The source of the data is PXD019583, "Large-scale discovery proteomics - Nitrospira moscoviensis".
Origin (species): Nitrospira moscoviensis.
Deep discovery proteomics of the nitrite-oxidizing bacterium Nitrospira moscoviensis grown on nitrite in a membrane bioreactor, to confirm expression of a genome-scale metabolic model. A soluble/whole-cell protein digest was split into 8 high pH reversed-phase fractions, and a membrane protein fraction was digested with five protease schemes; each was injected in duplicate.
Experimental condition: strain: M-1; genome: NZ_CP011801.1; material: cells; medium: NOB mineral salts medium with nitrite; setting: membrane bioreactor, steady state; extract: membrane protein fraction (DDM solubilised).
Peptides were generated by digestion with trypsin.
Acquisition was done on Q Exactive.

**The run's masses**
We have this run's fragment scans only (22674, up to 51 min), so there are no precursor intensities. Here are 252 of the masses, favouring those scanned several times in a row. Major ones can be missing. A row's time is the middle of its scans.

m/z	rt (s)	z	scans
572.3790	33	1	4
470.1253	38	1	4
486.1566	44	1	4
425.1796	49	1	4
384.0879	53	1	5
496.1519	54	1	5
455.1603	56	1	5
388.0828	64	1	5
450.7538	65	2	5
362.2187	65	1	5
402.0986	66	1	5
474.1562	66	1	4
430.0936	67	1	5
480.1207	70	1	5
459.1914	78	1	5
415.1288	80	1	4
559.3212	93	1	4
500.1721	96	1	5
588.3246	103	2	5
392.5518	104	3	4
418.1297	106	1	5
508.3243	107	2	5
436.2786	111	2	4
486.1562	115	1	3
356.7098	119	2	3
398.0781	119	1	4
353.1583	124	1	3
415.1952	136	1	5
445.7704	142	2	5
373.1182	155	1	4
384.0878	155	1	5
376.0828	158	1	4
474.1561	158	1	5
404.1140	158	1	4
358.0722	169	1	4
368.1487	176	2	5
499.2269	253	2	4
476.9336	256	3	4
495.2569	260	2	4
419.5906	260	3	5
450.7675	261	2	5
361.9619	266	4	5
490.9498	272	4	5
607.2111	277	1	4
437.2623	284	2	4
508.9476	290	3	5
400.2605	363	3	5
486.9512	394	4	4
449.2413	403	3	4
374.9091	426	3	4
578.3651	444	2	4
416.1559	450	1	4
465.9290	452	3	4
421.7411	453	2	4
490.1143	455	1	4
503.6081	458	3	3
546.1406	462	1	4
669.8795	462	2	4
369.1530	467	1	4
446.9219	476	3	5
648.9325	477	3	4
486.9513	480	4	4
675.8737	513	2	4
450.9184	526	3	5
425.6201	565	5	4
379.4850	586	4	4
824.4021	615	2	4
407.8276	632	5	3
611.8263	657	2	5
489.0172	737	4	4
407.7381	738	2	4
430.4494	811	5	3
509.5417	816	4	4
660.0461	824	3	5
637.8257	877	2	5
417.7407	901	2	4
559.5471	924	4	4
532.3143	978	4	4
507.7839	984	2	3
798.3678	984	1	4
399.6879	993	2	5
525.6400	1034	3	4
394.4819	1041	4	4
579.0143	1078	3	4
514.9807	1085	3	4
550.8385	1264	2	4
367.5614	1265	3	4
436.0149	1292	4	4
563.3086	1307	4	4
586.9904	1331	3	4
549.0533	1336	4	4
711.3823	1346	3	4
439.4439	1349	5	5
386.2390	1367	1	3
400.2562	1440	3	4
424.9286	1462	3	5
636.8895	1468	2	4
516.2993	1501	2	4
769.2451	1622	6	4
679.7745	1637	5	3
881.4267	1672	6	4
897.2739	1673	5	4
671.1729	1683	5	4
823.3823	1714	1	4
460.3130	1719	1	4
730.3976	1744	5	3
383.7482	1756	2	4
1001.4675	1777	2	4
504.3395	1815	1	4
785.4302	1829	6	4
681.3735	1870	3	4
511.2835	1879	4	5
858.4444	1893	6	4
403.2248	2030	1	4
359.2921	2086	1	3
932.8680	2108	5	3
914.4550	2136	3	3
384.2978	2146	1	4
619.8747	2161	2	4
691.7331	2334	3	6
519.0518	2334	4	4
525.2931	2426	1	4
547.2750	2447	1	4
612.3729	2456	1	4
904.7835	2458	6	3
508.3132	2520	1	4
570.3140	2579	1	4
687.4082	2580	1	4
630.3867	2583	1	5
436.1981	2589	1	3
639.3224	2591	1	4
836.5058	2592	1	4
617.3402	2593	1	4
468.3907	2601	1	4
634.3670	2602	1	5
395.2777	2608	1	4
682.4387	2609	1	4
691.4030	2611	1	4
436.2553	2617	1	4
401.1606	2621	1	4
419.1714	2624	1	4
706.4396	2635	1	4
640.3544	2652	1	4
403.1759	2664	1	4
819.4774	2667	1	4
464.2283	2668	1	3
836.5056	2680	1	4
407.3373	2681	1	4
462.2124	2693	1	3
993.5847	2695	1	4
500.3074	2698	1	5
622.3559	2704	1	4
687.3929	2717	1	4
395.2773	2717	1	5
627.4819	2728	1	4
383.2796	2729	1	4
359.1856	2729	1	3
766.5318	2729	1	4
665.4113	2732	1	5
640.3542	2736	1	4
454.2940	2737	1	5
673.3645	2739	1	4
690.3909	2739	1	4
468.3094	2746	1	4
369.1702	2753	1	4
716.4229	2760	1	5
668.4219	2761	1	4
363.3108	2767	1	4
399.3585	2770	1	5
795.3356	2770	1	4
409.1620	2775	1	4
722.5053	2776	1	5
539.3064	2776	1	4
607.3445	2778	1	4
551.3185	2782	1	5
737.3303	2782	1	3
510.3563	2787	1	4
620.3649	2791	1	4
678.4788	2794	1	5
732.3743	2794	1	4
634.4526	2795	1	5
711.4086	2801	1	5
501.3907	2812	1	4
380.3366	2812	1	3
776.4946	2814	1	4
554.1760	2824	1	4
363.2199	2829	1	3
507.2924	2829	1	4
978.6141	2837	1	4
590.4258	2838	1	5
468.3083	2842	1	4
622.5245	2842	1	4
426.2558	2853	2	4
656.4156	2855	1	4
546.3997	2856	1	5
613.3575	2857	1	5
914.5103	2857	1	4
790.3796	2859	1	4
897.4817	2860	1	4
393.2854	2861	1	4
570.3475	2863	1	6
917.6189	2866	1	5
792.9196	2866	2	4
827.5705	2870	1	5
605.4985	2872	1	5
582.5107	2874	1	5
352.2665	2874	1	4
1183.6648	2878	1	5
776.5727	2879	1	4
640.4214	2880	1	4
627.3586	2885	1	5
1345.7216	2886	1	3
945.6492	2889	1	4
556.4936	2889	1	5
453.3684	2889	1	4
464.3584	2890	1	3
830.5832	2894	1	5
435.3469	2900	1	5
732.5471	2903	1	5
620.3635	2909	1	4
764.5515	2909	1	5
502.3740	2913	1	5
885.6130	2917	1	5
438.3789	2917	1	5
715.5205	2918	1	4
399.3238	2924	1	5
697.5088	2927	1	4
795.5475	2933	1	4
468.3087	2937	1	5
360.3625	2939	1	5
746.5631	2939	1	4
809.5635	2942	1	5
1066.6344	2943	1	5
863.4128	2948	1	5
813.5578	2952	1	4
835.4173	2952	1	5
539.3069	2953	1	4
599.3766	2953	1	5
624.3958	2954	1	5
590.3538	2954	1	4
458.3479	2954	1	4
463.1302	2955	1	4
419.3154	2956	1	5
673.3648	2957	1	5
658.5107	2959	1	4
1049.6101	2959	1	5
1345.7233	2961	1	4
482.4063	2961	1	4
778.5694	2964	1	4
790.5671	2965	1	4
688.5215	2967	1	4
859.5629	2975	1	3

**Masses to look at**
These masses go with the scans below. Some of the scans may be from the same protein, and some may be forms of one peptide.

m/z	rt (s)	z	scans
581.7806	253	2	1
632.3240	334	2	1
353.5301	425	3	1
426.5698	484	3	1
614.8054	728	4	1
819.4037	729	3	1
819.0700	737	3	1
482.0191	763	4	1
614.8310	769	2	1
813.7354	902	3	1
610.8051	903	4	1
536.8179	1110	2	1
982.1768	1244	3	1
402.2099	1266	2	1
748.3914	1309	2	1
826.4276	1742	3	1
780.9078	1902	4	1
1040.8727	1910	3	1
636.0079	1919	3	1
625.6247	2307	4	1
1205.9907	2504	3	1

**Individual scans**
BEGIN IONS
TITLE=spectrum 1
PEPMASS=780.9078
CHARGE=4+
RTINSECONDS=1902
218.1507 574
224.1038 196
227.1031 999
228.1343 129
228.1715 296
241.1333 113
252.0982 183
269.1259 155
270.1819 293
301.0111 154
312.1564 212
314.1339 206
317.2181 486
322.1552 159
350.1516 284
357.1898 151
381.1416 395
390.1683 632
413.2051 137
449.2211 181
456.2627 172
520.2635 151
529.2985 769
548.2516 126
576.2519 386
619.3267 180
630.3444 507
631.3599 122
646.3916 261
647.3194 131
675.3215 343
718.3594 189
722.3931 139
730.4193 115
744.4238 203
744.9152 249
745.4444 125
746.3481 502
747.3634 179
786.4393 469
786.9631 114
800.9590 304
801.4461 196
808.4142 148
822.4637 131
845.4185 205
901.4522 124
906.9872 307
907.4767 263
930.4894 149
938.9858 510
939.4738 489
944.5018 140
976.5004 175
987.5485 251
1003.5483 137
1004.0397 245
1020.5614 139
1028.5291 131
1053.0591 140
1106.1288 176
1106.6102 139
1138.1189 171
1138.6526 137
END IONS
ID: GNPEYWVAVVKPGRILYEM(ox)DGVTPDVAK with an M+1 precursor, 85%
Ions assigned: 218.1507 -> y2, 241.1333 -> a3, 252.0982 -> b3-NH3, 269.1259 -> b3, 270.1819 -> int VAV, 312.1564 -> int PDV, 314.1339 -> int TPD, 317.2181 -> y3, 381.1416 -> b4-NH3, 390.1683 -> int PEY, 413.2051 -> int VTPD, 449.2211 -> int YWV, 456.2627 -> int WVAV, 529.2985 -> y5, 630.3444 -> y6, 746.3481 -> int PEYWVA, 786.4393 -> y8, 901.4522 -> y9, 938.9858 -> y17^2+

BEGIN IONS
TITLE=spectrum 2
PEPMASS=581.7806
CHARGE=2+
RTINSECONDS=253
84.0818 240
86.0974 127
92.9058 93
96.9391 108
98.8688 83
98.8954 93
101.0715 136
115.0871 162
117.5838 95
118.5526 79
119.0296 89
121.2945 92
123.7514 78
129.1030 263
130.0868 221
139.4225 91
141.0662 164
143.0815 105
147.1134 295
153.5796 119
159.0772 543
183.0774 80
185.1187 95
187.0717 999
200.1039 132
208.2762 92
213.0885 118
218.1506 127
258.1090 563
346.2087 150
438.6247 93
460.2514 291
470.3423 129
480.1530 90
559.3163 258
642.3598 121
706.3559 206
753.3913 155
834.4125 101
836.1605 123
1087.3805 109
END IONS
ID: GEAAQM(ox)VNQAK, 99%
Ions assigned: 84.0818 -> K-NH3 immonium, 101.0715 -> Q immonium, 115.0871 -> int AA-CO, 129.1030 -> y1-H2O, 130.0868 -> y1-NH3, 143.0815 -> int AA, 147.1134 -> y1, 159.0772 -> a2, 187.0717 -> b2, 200.1039 -> int AQ, 218.1506 -> y2, 258.1090 -> b3, 346.2087 -> y3, 460.2514 -> y4, 559.3163 -> y5, 642.3598 -> y6-CH4SO, 706.3559 -> y6, 834.4125 -> y7

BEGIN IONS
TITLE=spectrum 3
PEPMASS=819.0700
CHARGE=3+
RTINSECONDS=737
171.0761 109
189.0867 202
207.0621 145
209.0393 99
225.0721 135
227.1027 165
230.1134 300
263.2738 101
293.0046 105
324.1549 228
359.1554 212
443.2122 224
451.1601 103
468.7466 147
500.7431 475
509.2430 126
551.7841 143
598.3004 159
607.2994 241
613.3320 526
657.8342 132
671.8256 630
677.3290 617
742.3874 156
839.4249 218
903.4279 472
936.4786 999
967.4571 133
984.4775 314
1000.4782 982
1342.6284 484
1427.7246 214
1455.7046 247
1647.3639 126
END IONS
ID: TSTSGTRHGVTQELPPEPASM(ox)QK, 90%
Ions assigned: 171.0761 -> b2-H2O, 189.0867 -> b2, 227.1027 -> int PE, 230.1134 -> int TQ, 324.1549 -> int PPE, 359.1554 -> b4-H2O, 443.2122 -> b9^2+, 468.7466 -> y9-CH4SO^2+, 500.7431 -> y9^2+, 509.2430 -> y4, 598.3004 -> b12-H2O^2+, 607.2994 -> b12^2+, 613.3320 -> y6-CH4SO, 671.8256 -> b13^2+, 677.3290 -> y6, 839.4249 -> y8-CH4SO, 903.4279 -> y8, 936.4786 -> y9-CH4SO, 967.4571 -> b10-NH3, 984.4775 -> b10, 1000.4782 -> y9, 1342.6284 -> b13, 1427.7246 -> a14, 1455.7046 -> b14

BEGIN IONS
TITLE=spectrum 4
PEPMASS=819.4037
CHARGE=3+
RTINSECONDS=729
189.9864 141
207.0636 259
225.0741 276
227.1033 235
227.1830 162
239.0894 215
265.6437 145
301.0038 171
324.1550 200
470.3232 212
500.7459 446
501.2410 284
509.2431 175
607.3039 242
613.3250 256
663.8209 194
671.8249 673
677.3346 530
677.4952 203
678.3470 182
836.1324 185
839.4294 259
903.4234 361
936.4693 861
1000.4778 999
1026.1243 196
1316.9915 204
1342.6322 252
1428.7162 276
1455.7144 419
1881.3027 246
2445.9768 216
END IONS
ID: TSTSGTRHGVTQELPPEPASM(ox)QK with an M+1 precursor, 90%
Ions assigned: 227.1033 -> int PE, 324.1550 -> int PPE, 500.7459 -> y9^2+, 509.2431 -> y4, 607.3039 -> b12^2+, 671.8249 -> b13^2+, 677.3346 -> y6, 839.4294 -> y8-CH4SO, 903.4234 -> y8, 1000.4778 -> y9, 1342.6322 -> b13, 1455.7144 -> b14

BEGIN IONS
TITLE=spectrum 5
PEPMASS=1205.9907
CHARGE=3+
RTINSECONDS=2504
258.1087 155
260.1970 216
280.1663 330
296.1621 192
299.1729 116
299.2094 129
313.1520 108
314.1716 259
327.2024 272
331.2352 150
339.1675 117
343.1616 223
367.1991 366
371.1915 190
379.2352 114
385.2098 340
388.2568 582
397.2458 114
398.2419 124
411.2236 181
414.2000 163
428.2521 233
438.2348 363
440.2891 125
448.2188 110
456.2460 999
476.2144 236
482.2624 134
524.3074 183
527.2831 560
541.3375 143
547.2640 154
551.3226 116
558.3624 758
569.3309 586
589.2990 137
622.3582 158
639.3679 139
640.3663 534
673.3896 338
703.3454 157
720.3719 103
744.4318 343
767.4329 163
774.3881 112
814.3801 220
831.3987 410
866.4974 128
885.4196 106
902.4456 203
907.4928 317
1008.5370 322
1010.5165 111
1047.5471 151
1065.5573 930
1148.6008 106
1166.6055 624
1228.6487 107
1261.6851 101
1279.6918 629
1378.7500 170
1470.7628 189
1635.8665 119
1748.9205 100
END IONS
ID: EIAAAIAPTNYLNQPVTVLEQVLTGTYADGLGAIK with an M+1 precursor, 98%
Ions assigned: 258.1087 -> int EQ, 260.1970 -> y2, 296.1621 -> b3-H2O, 299.1729 -> int GLGA, 313.1520 -> int PTN, 314.1716 -> b3, 327.2024 -> int IAAA, 331.2352 -> y3, 343.1616 -> int DGLG, 367.1991 -> b4-H2O, 371.1915 -> int LEQ, 385.2098 -> b4, 388.2568 -> y4, 397.2458 -> int PVTV, 428.2521 -> a5, 438.2348 -> b5-H2O, 456.2460 -> b5, 476.2144 -> int PTNY, 541.3375 -> y6-NH3, 551.3226 -> b6-H2O, 558.3624 -> y6, 569.3309 -> b6, 589.2990 -> int PTNYL, 622.3582 -> b7-H2O, 639.3679 -> int PVTVLE, 640.3663 -> b7, 673.3896 -> y7, 703.3454 -> int PTNYLN, 744.4318 -> y8, 907.4928 -> y9, 1008.5370 -> y10, 1047.5471 -> y11-H2O, 1065.5573 -> y11, 1148.6008 -> y12-H2O, 1166.6055 -> y12, 1228.6487 -> b12, 1261.6851 -> y13-H2O, 1279.6918 -> y13, 1378.7500 -> y14, 1470.7628 -> b14, 1635.8665 -> y16

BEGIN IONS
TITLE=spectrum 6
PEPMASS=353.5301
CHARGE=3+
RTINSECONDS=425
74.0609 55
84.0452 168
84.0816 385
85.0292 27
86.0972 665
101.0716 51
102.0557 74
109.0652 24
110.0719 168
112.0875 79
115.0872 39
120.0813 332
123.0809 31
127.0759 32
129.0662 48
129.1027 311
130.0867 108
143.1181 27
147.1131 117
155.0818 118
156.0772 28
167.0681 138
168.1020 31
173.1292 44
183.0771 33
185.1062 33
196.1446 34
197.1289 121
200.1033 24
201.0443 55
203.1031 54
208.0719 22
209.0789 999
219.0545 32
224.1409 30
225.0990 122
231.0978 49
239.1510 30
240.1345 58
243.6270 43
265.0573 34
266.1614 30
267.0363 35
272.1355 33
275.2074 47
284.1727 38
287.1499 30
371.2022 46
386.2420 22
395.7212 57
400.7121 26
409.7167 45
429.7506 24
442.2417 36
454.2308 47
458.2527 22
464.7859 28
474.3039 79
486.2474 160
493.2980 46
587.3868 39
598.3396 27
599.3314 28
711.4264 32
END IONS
ID: EAFRLASHK, 95%
Ions assigned: 74.0609 -> y1^2+, 84.0452 -> E-H2O immonium, 84.0816 -> K-NH3 immonium, 86.0972 -> L/I immonium, 102.0557 -> a1, 110.0719 -> H immonium, 112.0875 -> R-NH3 immonium, 120.0813 -> F immonium, 129.1027 -> y1-H2O, 130.0867 -> y1-NH3, 147.1131 -> y1, 183.0771 -> b2-H2O, 243.6270 -> b4-H2O^2+, 266.1614 -> y2-H2O, 284.1727 -> y2, 371.2022 -> y3, 429.7506 -> y7^2+, 442.2417 -> y4, 486.2474 -> b4-H2O, 599.3314 -> b5-H2O, 711.4264 -> y6

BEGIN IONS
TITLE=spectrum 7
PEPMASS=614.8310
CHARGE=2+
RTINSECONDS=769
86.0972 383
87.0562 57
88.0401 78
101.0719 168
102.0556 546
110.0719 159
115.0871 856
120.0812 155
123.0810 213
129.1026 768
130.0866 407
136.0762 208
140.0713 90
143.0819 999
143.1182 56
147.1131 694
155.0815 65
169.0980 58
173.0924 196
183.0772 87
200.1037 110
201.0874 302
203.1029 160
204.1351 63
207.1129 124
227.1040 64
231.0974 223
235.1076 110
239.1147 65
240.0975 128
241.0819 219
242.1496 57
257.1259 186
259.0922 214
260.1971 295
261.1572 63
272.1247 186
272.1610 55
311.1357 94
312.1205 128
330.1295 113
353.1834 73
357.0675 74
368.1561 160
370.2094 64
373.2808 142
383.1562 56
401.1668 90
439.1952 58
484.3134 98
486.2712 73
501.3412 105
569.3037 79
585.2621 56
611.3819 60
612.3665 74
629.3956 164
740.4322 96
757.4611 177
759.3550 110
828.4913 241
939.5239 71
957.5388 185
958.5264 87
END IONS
ID: AAEEAQQQLIK, 99%
Ions assigned: 86.0972 -> L/I immonium, 101.0719 -> Q immonium, 102.0556 -> E immonium, 115.0871 -> a2, 129.1026 -> y1-H2O, 130.0866 -> y1-NH3, 143.0819 -> b2, 147.1131 -> y1, 173.0924 -> int AE-CO, 183.0772 -> int AE-H2O, 200.1037 -> int AQ, 201.0874 -> int AE, 231.0974 -> int EE-CO, 241.0819 -> int EE-H2O, 242.1496 -> int QL, 257.1259 -> int QQ, 259.0922 -> int EE, 260.1971 -> y2, 272.1247 -> b3, 312.1205 -> int AEE-H2O, 330.1295 -> int AEE, 370.2094 -> int QQL, 373.2808 -> y3, 383.1562 -> b4-H2O, 401.1668 -> b4, 484.3134 -> y4-NH3, 501.3412 -> y4, 612.3665 -> y5-NH3, 629.3956 -> y5, 740.4322 -> y6-NH3, 757.4611 -> y6, 828.4913 -> y7, 939.5239 -> y8-H2O, 957.5388 -> y8

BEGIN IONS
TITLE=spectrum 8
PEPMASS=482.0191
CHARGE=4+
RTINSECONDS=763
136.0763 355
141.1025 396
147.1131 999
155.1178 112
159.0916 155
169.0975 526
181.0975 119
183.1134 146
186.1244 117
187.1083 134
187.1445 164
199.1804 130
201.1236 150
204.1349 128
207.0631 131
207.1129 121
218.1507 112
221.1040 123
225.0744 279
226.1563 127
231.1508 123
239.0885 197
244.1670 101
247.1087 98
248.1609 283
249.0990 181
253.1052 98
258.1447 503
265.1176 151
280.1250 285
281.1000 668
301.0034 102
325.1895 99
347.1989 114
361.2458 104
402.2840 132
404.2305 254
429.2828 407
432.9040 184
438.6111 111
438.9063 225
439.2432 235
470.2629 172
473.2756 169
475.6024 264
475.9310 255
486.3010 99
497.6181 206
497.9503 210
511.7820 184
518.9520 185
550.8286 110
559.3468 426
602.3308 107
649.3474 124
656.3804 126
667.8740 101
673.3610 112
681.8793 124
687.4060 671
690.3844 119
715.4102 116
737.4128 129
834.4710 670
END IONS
ID: unknown

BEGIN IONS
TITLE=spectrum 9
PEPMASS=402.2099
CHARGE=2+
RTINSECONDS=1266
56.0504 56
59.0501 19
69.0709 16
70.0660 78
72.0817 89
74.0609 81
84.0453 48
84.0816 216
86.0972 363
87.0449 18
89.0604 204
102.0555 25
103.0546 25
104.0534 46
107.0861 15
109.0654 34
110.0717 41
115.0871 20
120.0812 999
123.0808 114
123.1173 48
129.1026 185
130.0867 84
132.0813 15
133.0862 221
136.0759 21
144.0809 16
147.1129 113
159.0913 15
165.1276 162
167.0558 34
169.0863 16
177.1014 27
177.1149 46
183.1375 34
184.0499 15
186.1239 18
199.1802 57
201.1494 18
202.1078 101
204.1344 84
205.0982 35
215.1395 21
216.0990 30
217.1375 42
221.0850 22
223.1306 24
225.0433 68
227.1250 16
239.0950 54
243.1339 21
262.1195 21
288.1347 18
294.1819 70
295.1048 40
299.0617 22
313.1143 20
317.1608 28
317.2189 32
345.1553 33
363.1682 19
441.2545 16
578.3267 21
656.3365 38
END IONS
ID: FGGTFFK, 80%
Ions assigned: 74.0609 -> T immonium, 84.0816 -> K-NH3 immonium, 120.0812 -> F immonium, 129.1026 -> y1-H2O, 130.0867 -> y1-NH3, 147.1129 -> y1, 177.1014 -> a2, 205.0982 -> b2, 216.0990 -> int GGT, 262.1195 -> b3, 294.1819 -> y2, 345.1553 -> b4-H2O, 363.1682 -> b4, 441.2545 -> y3, 656.3365 -> y6

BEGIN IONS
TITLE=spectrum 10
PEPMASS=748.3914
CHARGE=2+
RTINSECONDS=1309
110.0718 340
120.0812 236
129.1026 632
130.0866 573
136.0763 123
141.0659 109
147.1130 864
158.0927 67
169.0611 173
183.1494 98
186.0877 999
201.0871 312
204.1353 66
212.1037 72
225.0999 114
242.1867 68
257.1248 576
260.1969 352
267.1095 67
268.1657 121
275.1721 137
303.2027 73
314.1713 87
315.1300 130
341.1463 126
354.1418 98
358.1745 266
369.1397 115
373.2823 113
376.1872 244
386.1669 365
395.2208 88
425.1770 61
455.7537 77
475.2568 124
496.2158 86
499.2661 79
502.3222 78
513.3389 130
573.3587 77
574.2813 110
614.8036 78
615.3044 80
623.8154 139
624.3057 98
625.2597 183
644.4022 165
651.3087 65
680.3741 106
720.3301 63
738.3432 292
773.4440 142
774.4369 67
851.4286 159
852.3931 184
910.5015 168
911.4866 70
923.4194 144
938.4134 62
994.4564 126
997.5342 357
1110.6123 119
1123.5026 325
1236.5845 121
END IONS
ID: ANAEISHEAAELLK, 99%
Ions assigned: 110.0718 -> H immonium, 129.1026 -> y1-H2O, 130.0866 -> y1-NH3, 147.1130 -> y1, 158.0927 -> a2, 169.0611 -> b2-NH3, 186.0877 -> b2, 201.0871 -> int AE, 225.0999 -> int SH, 242.1867 -> y2-H2O, 257.1248 -> b3, 260.1969 -> y2, 267.1095 -> int HE, 314.1713 -> int AEI, 315.1300 -> int NAE, 354.1418 -> int SHE, 358.1745 -> a4, 369.1397 -> b4-NH3, 373.2823 -> y3, 386.1669 -> b4, 425.1770 -> int SHEA, 455.7537 -> y8^2+, 499.2661 -> y9^2+, 502.3222 -> y4, 573.3587 -> y5, 644.4022 -> y6, 773.4440 -> y7, 852.3931 -> b8, 910.5015 -> y8, 923.4194 -> b9, 994.4564 -> b10, 997.5342 -> y9, 1110.6123 -> y10, 1123.5026 -> b11, 1236.5845 -> b12

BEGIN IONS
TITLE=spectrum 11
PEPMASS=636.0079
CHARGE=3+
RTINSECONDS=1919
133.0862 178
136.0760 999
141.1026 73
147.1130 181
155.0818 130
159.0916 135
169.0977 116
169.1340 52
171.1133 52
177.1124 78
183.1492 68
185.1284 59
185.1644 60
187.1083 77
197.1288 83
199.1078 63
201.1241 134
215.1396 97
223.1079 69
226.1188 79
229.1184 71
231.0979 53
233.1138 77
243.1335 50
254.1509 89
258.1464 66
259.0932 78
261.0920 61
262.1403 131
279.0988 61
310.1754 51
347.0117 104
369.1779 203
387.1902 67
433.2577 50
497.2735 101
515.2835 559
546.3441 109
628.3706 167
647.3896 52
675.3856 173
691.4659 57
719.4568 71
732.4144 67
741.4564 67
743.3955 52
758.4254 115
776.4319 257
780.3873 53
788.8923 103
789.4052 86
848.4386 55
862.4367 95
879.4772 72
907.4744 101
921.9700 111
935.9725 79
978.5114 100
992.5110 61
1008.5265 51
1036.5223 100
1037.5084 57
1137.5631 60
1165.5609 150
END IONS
ID: RIYIETMEEILPGVDK, 99%
Ions assigned: 136.0760 -> Y immonium, 147.1130 -> y1, 155.0818 -> int PG, 215.1396 -> int IE-CO, 231.0979 -> int ET, 243.1335 -> int IE, 254.1509 -> int PGV, 258.1464 -> y5^2+, 259.0932 -> int EE, 261.0920 -> int ME, 262.1403 -> y2, 369.1779 -> int PGVD, 433.2577 -> b3, 497.2735 -> y5-H2O, 515.2835 -> y5, 546.3441 -> b4, 628.3706 -> y6, 647.3896 -> a5, 675.3856 -> b5, 741.4564 -> y7, 758.4254 -> b6-H2O, 776.4319 -> b6, 879.4772 -> a7, 907.4744 -> b7, 1008.5265 -> a8, 1036.5223 -> b8, 1137.5631 -> a9, 1165.5609 -> b9

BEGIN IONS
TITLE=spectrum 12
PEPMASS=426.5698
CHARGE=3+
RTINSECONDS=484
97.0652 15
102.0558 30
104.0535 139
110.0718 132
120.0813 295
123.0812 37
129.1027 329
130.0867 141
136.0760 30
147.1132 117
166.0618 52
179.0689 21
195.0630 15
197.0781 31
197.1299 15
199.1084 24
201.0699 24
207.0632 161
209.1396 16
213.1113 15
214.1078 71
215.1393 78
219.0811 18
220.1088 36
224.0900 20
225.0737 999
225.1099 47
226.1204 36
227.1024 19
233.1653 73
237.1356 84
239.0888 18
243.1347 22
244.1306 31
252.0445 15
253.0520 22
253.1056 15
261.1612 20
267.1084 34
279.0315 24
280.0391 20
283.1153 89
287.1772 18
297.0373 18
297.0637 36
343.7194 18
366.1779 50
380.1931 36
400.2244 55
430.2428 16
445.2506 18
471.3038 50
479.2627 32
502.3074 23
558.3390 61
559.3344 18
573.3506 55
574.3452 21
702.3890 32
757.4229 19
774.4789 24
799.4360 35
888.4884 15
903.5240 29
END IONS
ID: VHEIPEAGRAAK, 99%
Ions assigned: 102.0558 -> E immonium, 110.0718 -> H immonium, 129.1027 -> y1-H2O, 130.0867 -> y1-NH3, 147.1132 -> y1, 209.1396 -> a2, 237.1356 -> b2, 287.1772 -> y6^2+, 366.1779 -> b3, 400.2244 -> y8^2+, 479.2627 -> b4, 502.3074 -> y5, 573.3506 -> y6, 702.3890 -> y7, 799.4360 -> y8

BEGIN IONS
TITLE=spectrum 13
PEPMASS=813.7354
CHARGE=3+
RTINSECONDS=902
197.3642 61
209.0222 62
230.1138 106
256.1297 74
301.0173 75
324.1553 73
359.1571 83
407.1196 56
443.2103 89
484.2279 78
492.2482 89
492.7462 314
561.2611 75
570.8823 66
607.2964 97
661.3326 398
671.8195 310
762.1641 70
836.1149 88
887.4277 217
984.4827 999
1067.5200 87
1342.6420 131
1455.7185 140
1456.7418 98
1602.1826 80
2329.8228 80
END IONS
Compared with scan 3, the neutral mass is about 16.00 Da lighter. The peaks in common include scan 3's b9^2+, b10, b12^2+, b13, b13^2+ and b14. Moved by the same mass: that scan's y6 to 661.3326, y8 to 887.4277.
ID: TSTSGTRHGVTQELPPEPASMQK, 90%
Ions assigned: 230.1138 -> int TQ, 256.1297 -> int PAS, 324.1553 -> int PPE, 359.1571 -> b4-H2O, 443.2103 -> b9^2+, 484.2279 -> b10-NH3^2+, 492.2482 -> int PPEPA, 492.7462 -> b10^2+, 607.2964 -> b12^2+, 661.3326 -> y6, 671.8195 -> b13^2+, 887.4277 -> y8, 984.4827 -> b10, 1067.5200 -> b11-H2O, 1342.6420 -> b13, 1455.7185 -> b14

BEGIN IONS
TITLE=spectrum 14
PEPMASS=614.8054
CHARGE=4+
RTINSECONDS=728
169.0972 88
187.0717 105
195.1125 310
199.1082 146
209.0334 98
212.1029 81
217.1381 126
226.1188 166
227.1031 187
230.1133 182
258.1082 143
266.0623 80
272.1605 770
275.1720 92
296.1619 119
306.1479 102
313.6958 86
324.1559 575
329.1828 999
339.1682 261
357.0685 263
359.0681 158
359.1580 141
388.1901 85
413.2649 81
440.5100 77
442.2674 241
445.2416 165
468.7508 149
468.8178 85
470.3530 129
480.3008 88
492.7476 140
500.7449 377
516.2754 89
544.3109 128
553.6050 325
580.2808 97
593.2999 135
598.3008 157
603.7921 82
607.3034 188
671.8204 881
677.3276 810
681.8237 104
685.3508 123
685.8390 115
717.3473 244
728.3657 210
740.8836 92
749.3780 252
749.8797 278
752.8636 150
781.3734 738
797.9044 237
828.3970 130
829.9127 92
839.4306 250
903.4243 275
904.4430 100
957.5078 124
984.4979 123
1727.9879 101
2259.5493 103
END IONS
ID: TSTSGTRHGVTQELPPEPASM(ox)QK with an M+1 precursor, 90%
Ions assigned: 275.1720 -> y2, 306.1479 -> int PPE-H2O, 324.1559 -> int PPE, 329.1828 -> int VTQ, 339.1682 -> y6^2+, 359.1580 -> b4-H2O, 445.2416 -> y4-CH4SO, 492.7476 -> b10^2+, 500.7449 -> y9^2+, 516.2754 -> y5-CH4SO, 580.2808 -> y5, 598.3008 -> b12-H2O^2+, 607.3034 -> b12^2+, 671.8204 -> b13^2+, 677.3276 -> y6, 685.8390 -> y12^2+, 728.3657 -> b14^2+, 828.3970 -> b8, 839.4306 -> y8-CH4SO, 903.4243 -> y8, 984.4979 -> b10

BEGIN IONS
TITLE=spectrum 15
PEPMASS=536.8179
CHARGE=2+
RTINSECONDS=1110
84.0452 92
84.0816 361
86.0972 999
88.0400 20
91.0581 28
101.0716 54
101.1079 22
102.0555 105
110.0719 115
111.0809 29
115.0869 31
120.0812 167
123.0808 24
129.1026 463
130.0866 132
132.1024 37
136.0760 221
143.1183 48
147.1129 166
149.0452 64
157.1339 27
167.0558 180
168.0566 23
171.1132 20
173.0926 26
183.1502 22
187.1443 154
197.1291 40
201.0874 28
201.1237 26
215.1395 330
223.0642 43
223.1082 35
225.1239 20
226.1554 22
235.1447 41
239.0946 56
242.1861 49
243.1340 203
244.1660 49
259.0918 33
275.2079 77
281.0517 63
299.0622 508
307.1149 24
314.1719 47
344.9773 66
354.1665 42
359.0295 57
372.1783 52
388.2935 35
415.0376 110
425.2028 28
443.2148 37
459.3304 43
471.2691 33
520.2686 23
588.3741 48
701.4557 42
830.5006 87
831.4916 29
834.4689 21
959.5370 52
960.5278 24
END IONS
ID: ELELVVDKK, 75%
Ions assigned: 84.0452 -> E-H2O immonium, 84.0816 -> K-NH3 immonium, 86.0972 -> L/I immonium, 88.0400 -> D immonium, 101.1079 -> K immonium, 102.0555 -> a1, 129.1026 -> y1-H2O, 130.0866 -> y1-NH3, 147.1129 -> y1, 215.1395 -> a2, 225.1239 -> b2-H2O, 243.1340 -> b2, 275.2079 -> y2, 314.1719 -> int VVD, 354.1665 -> b3-H2O, 372.1783 -> b3, 588.3741 -> y5, 701.4557 -> y6, 830.5006 -> y7

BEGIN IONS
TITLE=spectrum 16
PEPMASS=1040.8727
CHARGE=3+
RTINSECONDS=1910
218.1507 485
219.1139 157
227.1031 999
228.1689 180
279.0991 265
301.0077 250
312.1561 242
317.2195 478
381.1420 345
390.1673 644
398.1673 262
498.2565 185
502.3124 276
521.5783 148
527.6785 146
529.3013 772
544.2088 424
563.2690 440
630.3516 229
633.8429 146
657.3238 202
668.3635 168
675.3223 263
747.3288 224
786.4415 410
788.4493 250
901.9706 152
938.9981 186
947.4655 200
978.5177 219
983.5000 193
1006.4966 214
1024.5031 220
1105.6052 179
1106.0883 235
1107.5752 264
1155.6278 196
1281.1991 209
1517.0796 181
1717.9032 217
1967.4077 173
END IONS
ID: GNPEYWVAVVKPGRILYEM(ox)DGVTPDVAK with an M+1 precursor, 60%
Ions assigned: 218.1507 -> y2, 312.1561 -> int PDV, 317.2195 -> y3, 381.1420 -> b4-NH3, 390.1673 -> int PEY, 398.1673 -> b4, 529.3013 -> y5, 544.2088 -> b5-NH3, 630.3516 -> y6, 786.4415 -> y8

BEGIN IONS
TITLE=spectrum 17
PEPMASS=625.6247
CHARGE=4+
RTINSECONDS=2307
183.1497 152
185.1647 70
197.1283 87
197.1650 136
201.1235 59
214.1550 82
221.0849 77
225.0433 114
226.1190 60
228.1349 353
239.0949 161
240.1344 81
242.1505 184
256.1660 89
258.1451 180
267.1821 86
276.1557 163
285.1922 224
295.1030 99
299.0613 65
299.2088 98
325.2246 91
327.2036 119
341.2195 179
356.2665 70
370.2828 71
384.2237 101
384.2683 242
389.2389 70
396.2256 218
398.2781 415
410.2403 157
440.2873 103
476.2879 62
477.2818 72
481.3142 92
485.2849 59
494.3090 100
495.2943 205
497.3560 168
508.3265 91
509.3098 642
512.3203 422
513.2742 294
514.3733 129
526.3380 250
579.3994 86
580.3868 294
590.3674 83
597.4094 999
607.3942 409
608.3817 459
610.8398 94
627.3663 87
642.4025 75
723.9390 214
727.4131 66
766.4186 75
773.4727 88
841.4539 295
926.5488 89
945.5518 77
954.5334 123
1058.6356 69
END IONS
ID: RNLELTGGLVYSQRLLLALIEK, 90%
Ions assigned: 258.1451 -> y2-H2O, 276.1557 -> y2, 389.2389 -> y3, 485.2849 -> a4, 513.2742 -> b4, 526.3380 -> y9-NH3^2+, 590.3674 -> y10-NH3^2+, 642.4025 -> y11^2+, 723.9390 -> y12^2+, 727.4131 -> b6, 766.4186 -> b7-H2O, 773.4727 -> y13^2+, 841.4539 -> b8, 926.5488 -> a9, 954.5334 -> b9, 1058.6356 -> y19^2+

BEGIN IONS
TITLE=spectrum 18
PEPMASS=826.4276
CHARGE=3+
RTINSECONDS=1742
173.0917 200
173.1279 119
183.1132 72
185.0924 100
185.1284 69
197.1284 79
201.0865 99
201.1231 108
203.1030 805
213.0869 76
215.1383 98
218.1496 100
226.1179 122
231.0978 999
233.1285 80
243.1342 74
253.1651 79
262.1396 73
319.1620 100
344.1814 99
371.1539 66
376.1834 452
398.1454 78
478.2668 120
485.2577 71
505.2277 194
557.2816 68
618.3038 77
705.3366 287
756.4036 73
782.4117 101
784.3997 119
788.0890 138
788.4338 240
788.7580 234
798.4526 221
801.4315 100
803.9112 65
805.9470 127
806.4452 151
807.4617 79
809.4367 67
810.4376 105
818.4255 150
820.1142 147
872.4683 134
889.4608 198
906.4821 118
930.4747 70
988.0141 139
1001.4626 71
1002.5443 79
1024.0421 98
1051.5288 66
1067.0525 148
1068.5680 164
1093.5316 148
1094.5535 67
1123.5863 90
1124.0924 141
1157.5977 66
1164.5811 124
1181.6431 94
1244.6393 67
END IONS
ID: TELSAYSNPRQGGIIALSLEGGDK with an M+1 precursor, 99%
Ions assigned: 173.1279 -> int LS-CO, 183.1132 -> int LS-H2O, 185.1284 -> int IA, 201.1231 -> int LS, 203.1030 -> a2, 213.0869 -> b2-H2O, 215.1383 -> int EL-CO, 231.0978 -> b2, 243.1342 -> int EL, 262.1396 -> y2, 319.1620 -> y3, 344.1814 -> b3, 376.1834 -> y4, 505.2277 -> y5, 618.3038 -> y6, 705.3366 -> y7, 805.9470 -> y16^2+, 806.4452 -> y16^2+ 13C, 818.4255 -> y8, 889.4608 -> y9, 906.4821 -> y18^2+, 988.0141 -> y19^2+, 1002.5443 -> y10, 1067.0525 -> y21^2+, 1123.5863 -> y22^2+, 1124.0924 -> y22^2+ 13C

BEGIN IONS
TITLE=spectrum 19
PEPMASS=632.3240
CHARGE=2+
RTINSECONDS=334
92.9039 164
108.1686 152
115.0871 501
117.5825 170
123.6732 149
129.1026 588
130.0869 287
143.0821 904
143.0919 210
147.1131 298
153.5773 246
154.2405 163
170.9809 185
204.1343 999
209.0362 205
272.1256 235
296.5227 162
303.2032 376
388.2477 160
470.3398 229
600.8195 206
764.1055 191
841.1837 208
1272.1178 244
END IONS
ID: AAEASM(ox)REVVGK, 80%
Ions assigned: 115.0871 -> a2, 129.1026 -> y1-H2O, 130.0869 -> y1-NH3, 143.0821 -> b2, 147.1131 -> y1, 204.1343 -> y2, 272.1256 -> b3, 303.2032 -> y3

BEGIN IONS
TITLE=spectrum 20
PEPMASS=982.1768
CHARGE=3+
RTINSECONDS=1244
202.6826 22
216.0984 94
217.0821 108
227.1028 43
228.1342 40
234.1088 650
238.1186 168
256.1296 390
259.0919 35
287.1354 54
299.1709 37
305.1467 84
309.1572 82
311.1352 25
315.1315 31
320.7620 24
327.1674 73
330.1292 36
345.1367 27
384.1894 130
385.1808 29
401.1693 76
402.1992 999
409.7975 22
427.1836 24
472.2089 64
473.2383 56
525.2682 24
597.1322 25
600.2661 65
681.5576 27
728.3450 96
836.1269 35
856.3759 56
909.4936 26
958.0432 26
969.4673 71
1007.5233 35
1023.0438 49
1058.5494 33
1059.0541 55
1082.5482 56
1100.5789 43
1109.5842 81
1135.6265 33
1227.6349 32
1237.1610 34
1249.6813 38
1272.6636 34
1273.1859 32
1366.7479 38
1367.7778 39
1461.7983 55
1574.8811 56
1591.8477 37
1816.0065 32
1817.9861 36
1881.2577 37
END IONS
ID: AAEEAQQQLIKRPQPEINATPASAPASQ, 99%
Ions assigned: 216.0984 -> y2-H2O, 217.0821 -> y2-NH3, 227.1028 -> int PE, 228.1342 -> int IN, 234.1088 -> y2, 238.1186 -> int PAS-H2O, 256.1296 -> int PAS, 259.0919 -> int EE, 287.1354 -> y3-H2O, 299.1709 -> int INA, 305.1467 -> y3, 327.1674 -> int PASA, 330.1292 -> int AEE, 384.1894 -> y4-H2O, 385.1808 -> int QQQ, 401.1693 -> b4, 402.1992 -> y4, 472.2089 -> b5, 473.2383 -> y5, 525.2682 -> int PEINA, 600.2661 -> b6, 728.3450 -> y8, 856.3759 -> b8, 909.4936 -> b16^2+, 969.4673 -> b9, 1023.0438 -> b18^2+, 1058.5494 -> b19^2+, 1059.0541 -> b19^2+ 13C, 1082.5482 -> b10, 1100.5789 -> b20-NH3^2+, 1227.6349 -> b23-H2O^2+, 1237.1610 -> y23^2+, 1272.6636 -> y24^2+, 1366.7479 -> b12, 1591.8477 -> b14, 1817.9861 -> b16

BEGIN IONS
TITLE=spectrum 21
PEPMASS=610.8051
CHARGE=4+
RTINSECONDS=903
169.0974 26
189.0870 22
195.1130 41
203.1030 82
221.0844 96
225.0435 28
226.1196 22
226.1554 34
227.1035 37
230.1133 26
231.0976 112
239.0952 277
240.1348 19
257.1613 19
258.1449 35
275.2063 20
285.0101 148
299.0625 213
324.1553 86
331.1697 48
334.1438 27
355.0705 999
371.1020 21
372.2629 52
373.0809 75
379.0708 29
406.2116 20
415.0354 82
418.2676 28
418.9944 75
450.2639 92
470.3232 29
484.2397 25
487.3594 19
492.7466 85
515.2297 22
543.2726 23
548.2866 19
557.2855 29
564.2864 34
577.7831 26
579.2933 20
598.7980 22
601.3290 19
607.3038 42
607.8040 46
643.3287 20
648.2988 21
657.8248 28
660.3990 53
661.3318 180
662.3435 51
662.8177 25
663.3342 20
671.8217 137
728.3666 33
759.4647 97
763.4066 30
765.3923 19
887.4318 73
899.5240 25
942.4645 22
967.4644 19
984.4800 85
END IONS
ID: TSTSGTRHGVTQELPPEPASMQK with an M+1 precursor, 90%
Ions assigned: 189.0870 -> b2, 257.1613 -> y2-H2O, 258.1449 -> y2-NH3, 324.1553 -> int PPE, 331.1697 -> y6^2+, 406.2116 -> y3, 484.2397 -> b10-NH3^2+, 492.7466 -> b10^2+, 515.2297 -> int PASMQ, 543.2726 -> b11^2+, 564.2864 -> y5, 598.7980 -> b12-NH3^2+, 607.3038 -> b12^2+, 607.8040 -> b12^2+ 13C, 643.3287 -> y6-H2O, 661.3318 -> y6, 662.8177 -> b13-H2O^2+, 671.8217 -> b13^2+, 728.3666 -> b14^2+, 887.4318 -> y8, 967.4644 -> b10-NH3, 984.4800 -> b10

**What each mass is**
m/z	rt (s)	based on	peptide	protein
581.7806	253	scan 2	GEAAQM(ox)VNQAK	hflK
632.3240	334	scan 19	AAEASM(ox)REVVGK (uncertain)	hflK, if the peptide is right
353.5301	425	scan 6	EAFRLASHK	rplP
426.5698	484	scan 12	VHEIPEAGRAAK	gyrA
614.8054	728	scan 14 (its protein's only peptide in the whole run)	TSTSGTRHGVTQELPPEPASM(ox)QK with an M+1 precursor	DUF2934 domain-containing protein (A0A0K2GEJ1) (rests on one peptide)
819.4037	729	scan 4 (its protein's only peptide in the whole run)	TSTSGTRHGVTQELPPEPASM(ox)QK with an M+1 precursor	DUF2934 domain-containing protein (A0A0K2GEJ1) (rests on one peptide)
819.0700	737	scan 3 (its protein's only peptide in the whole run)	TSTSGTRHGVTQELPPEPASM(ox)QK	DUF2934 domain-containing protein (A0A0K2GEJ1) (rests on one peptide)
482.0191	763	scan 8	no label	-
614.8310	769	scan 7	AAEEAQQQLIK	Lipoprotein SmpA/OmlA domain-containing protein (A0A0K2GJA1)
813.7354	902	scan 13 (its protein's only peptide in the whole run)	TSTSGTRHGVTQELPPEPASMQK	DUF2934 domain-containing protein (A0A0K2GEJ1) (rests on one peptide)
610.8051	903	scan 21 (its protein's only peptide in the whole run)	TSTSGTRHGVTQELPPEPASMQK with an M+1 precursor	DUF2934 domain-containing protein (A0A0K2GEJ1) (rests on one peptide)
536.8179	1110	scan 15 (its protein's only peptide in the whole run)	ELELVVDKK (uncertain)	Putative Helicase (A0A0K2GFK9), if the peptide is right (rests on one peptide)
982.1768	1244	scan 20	AAEEAQQQLIKRPQPEINATPASAPASQ	Lipoprotein SmpA/OmlA domain-containing protein (A0A0K2GJA1)
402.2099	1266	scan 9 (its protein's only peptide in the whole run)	FGGTFFK (uncertain)	Putative Surface antigen D15 (A0A0K2G862), if the peptide is right (rests on one peptide)
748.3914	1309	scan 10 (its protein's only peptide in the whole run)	ANAEISHEAAELLK	Lipoprotein (A0A0K2GEC4) (rests on one peptide)
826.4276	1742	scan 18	TELSAYSNPRQGGIIALSLEGGDK with an M+1 precursor	gyrA
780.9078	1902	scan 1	GNPEYWVAVVKPGRILYEM(ox)DGVTPDVAK with an M+1 precursor	rplP
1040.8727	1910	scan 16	GNPEYWVAVVKPGRILYEM(ox)DGVTPDVAK with an M+1 precursor (uncertain)	rplP, if the peptide is right
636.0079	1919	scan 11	RIYIETMEEILPGVDK	hflK
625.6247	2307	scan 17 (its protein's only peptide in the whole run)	RNLELTGGLVYSQRLLLALIEK	purB (rests on one peptide)
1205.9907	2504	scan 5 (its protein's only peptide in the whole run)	EIAAAIAPTNYLNQPVTVLEQVLTGTYADGLGAIK with an M+1 precursor	Putative nitrate ABC transporter, nitrate binding protein NrtA (A0A0K2GA00) (rests on one peptide)

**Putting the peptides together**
- Scans 1 and 6: 2 peptides of Large ribosomal subunit protein uL16 (rplP, A0A0K2G9J2). These scans cover residues 88-124 of its 144 residues. Scan 16 may belong here too.
- Scans 2 and 11: 2 peptides of Protein HflK (hflK, A0A0K2GI56). These scans cover residues 251-261 and 295-310 of its 343 residues. Scan 19 may belong here too.
- Scans 7 and 20: 2 peptides of Lipoprotein SmpA/OmlA domain-containing protein (NITMOv2_4555, A0A0K2GJA1). These scans cover residues 138-165 of its 165 residues.
- Scans 12 and 18: 2 peptides of DNA gyrase subunit A (gyrA, A0A0K2G694). These scans cover residues 570-581 and 624-647 of its 824 residues.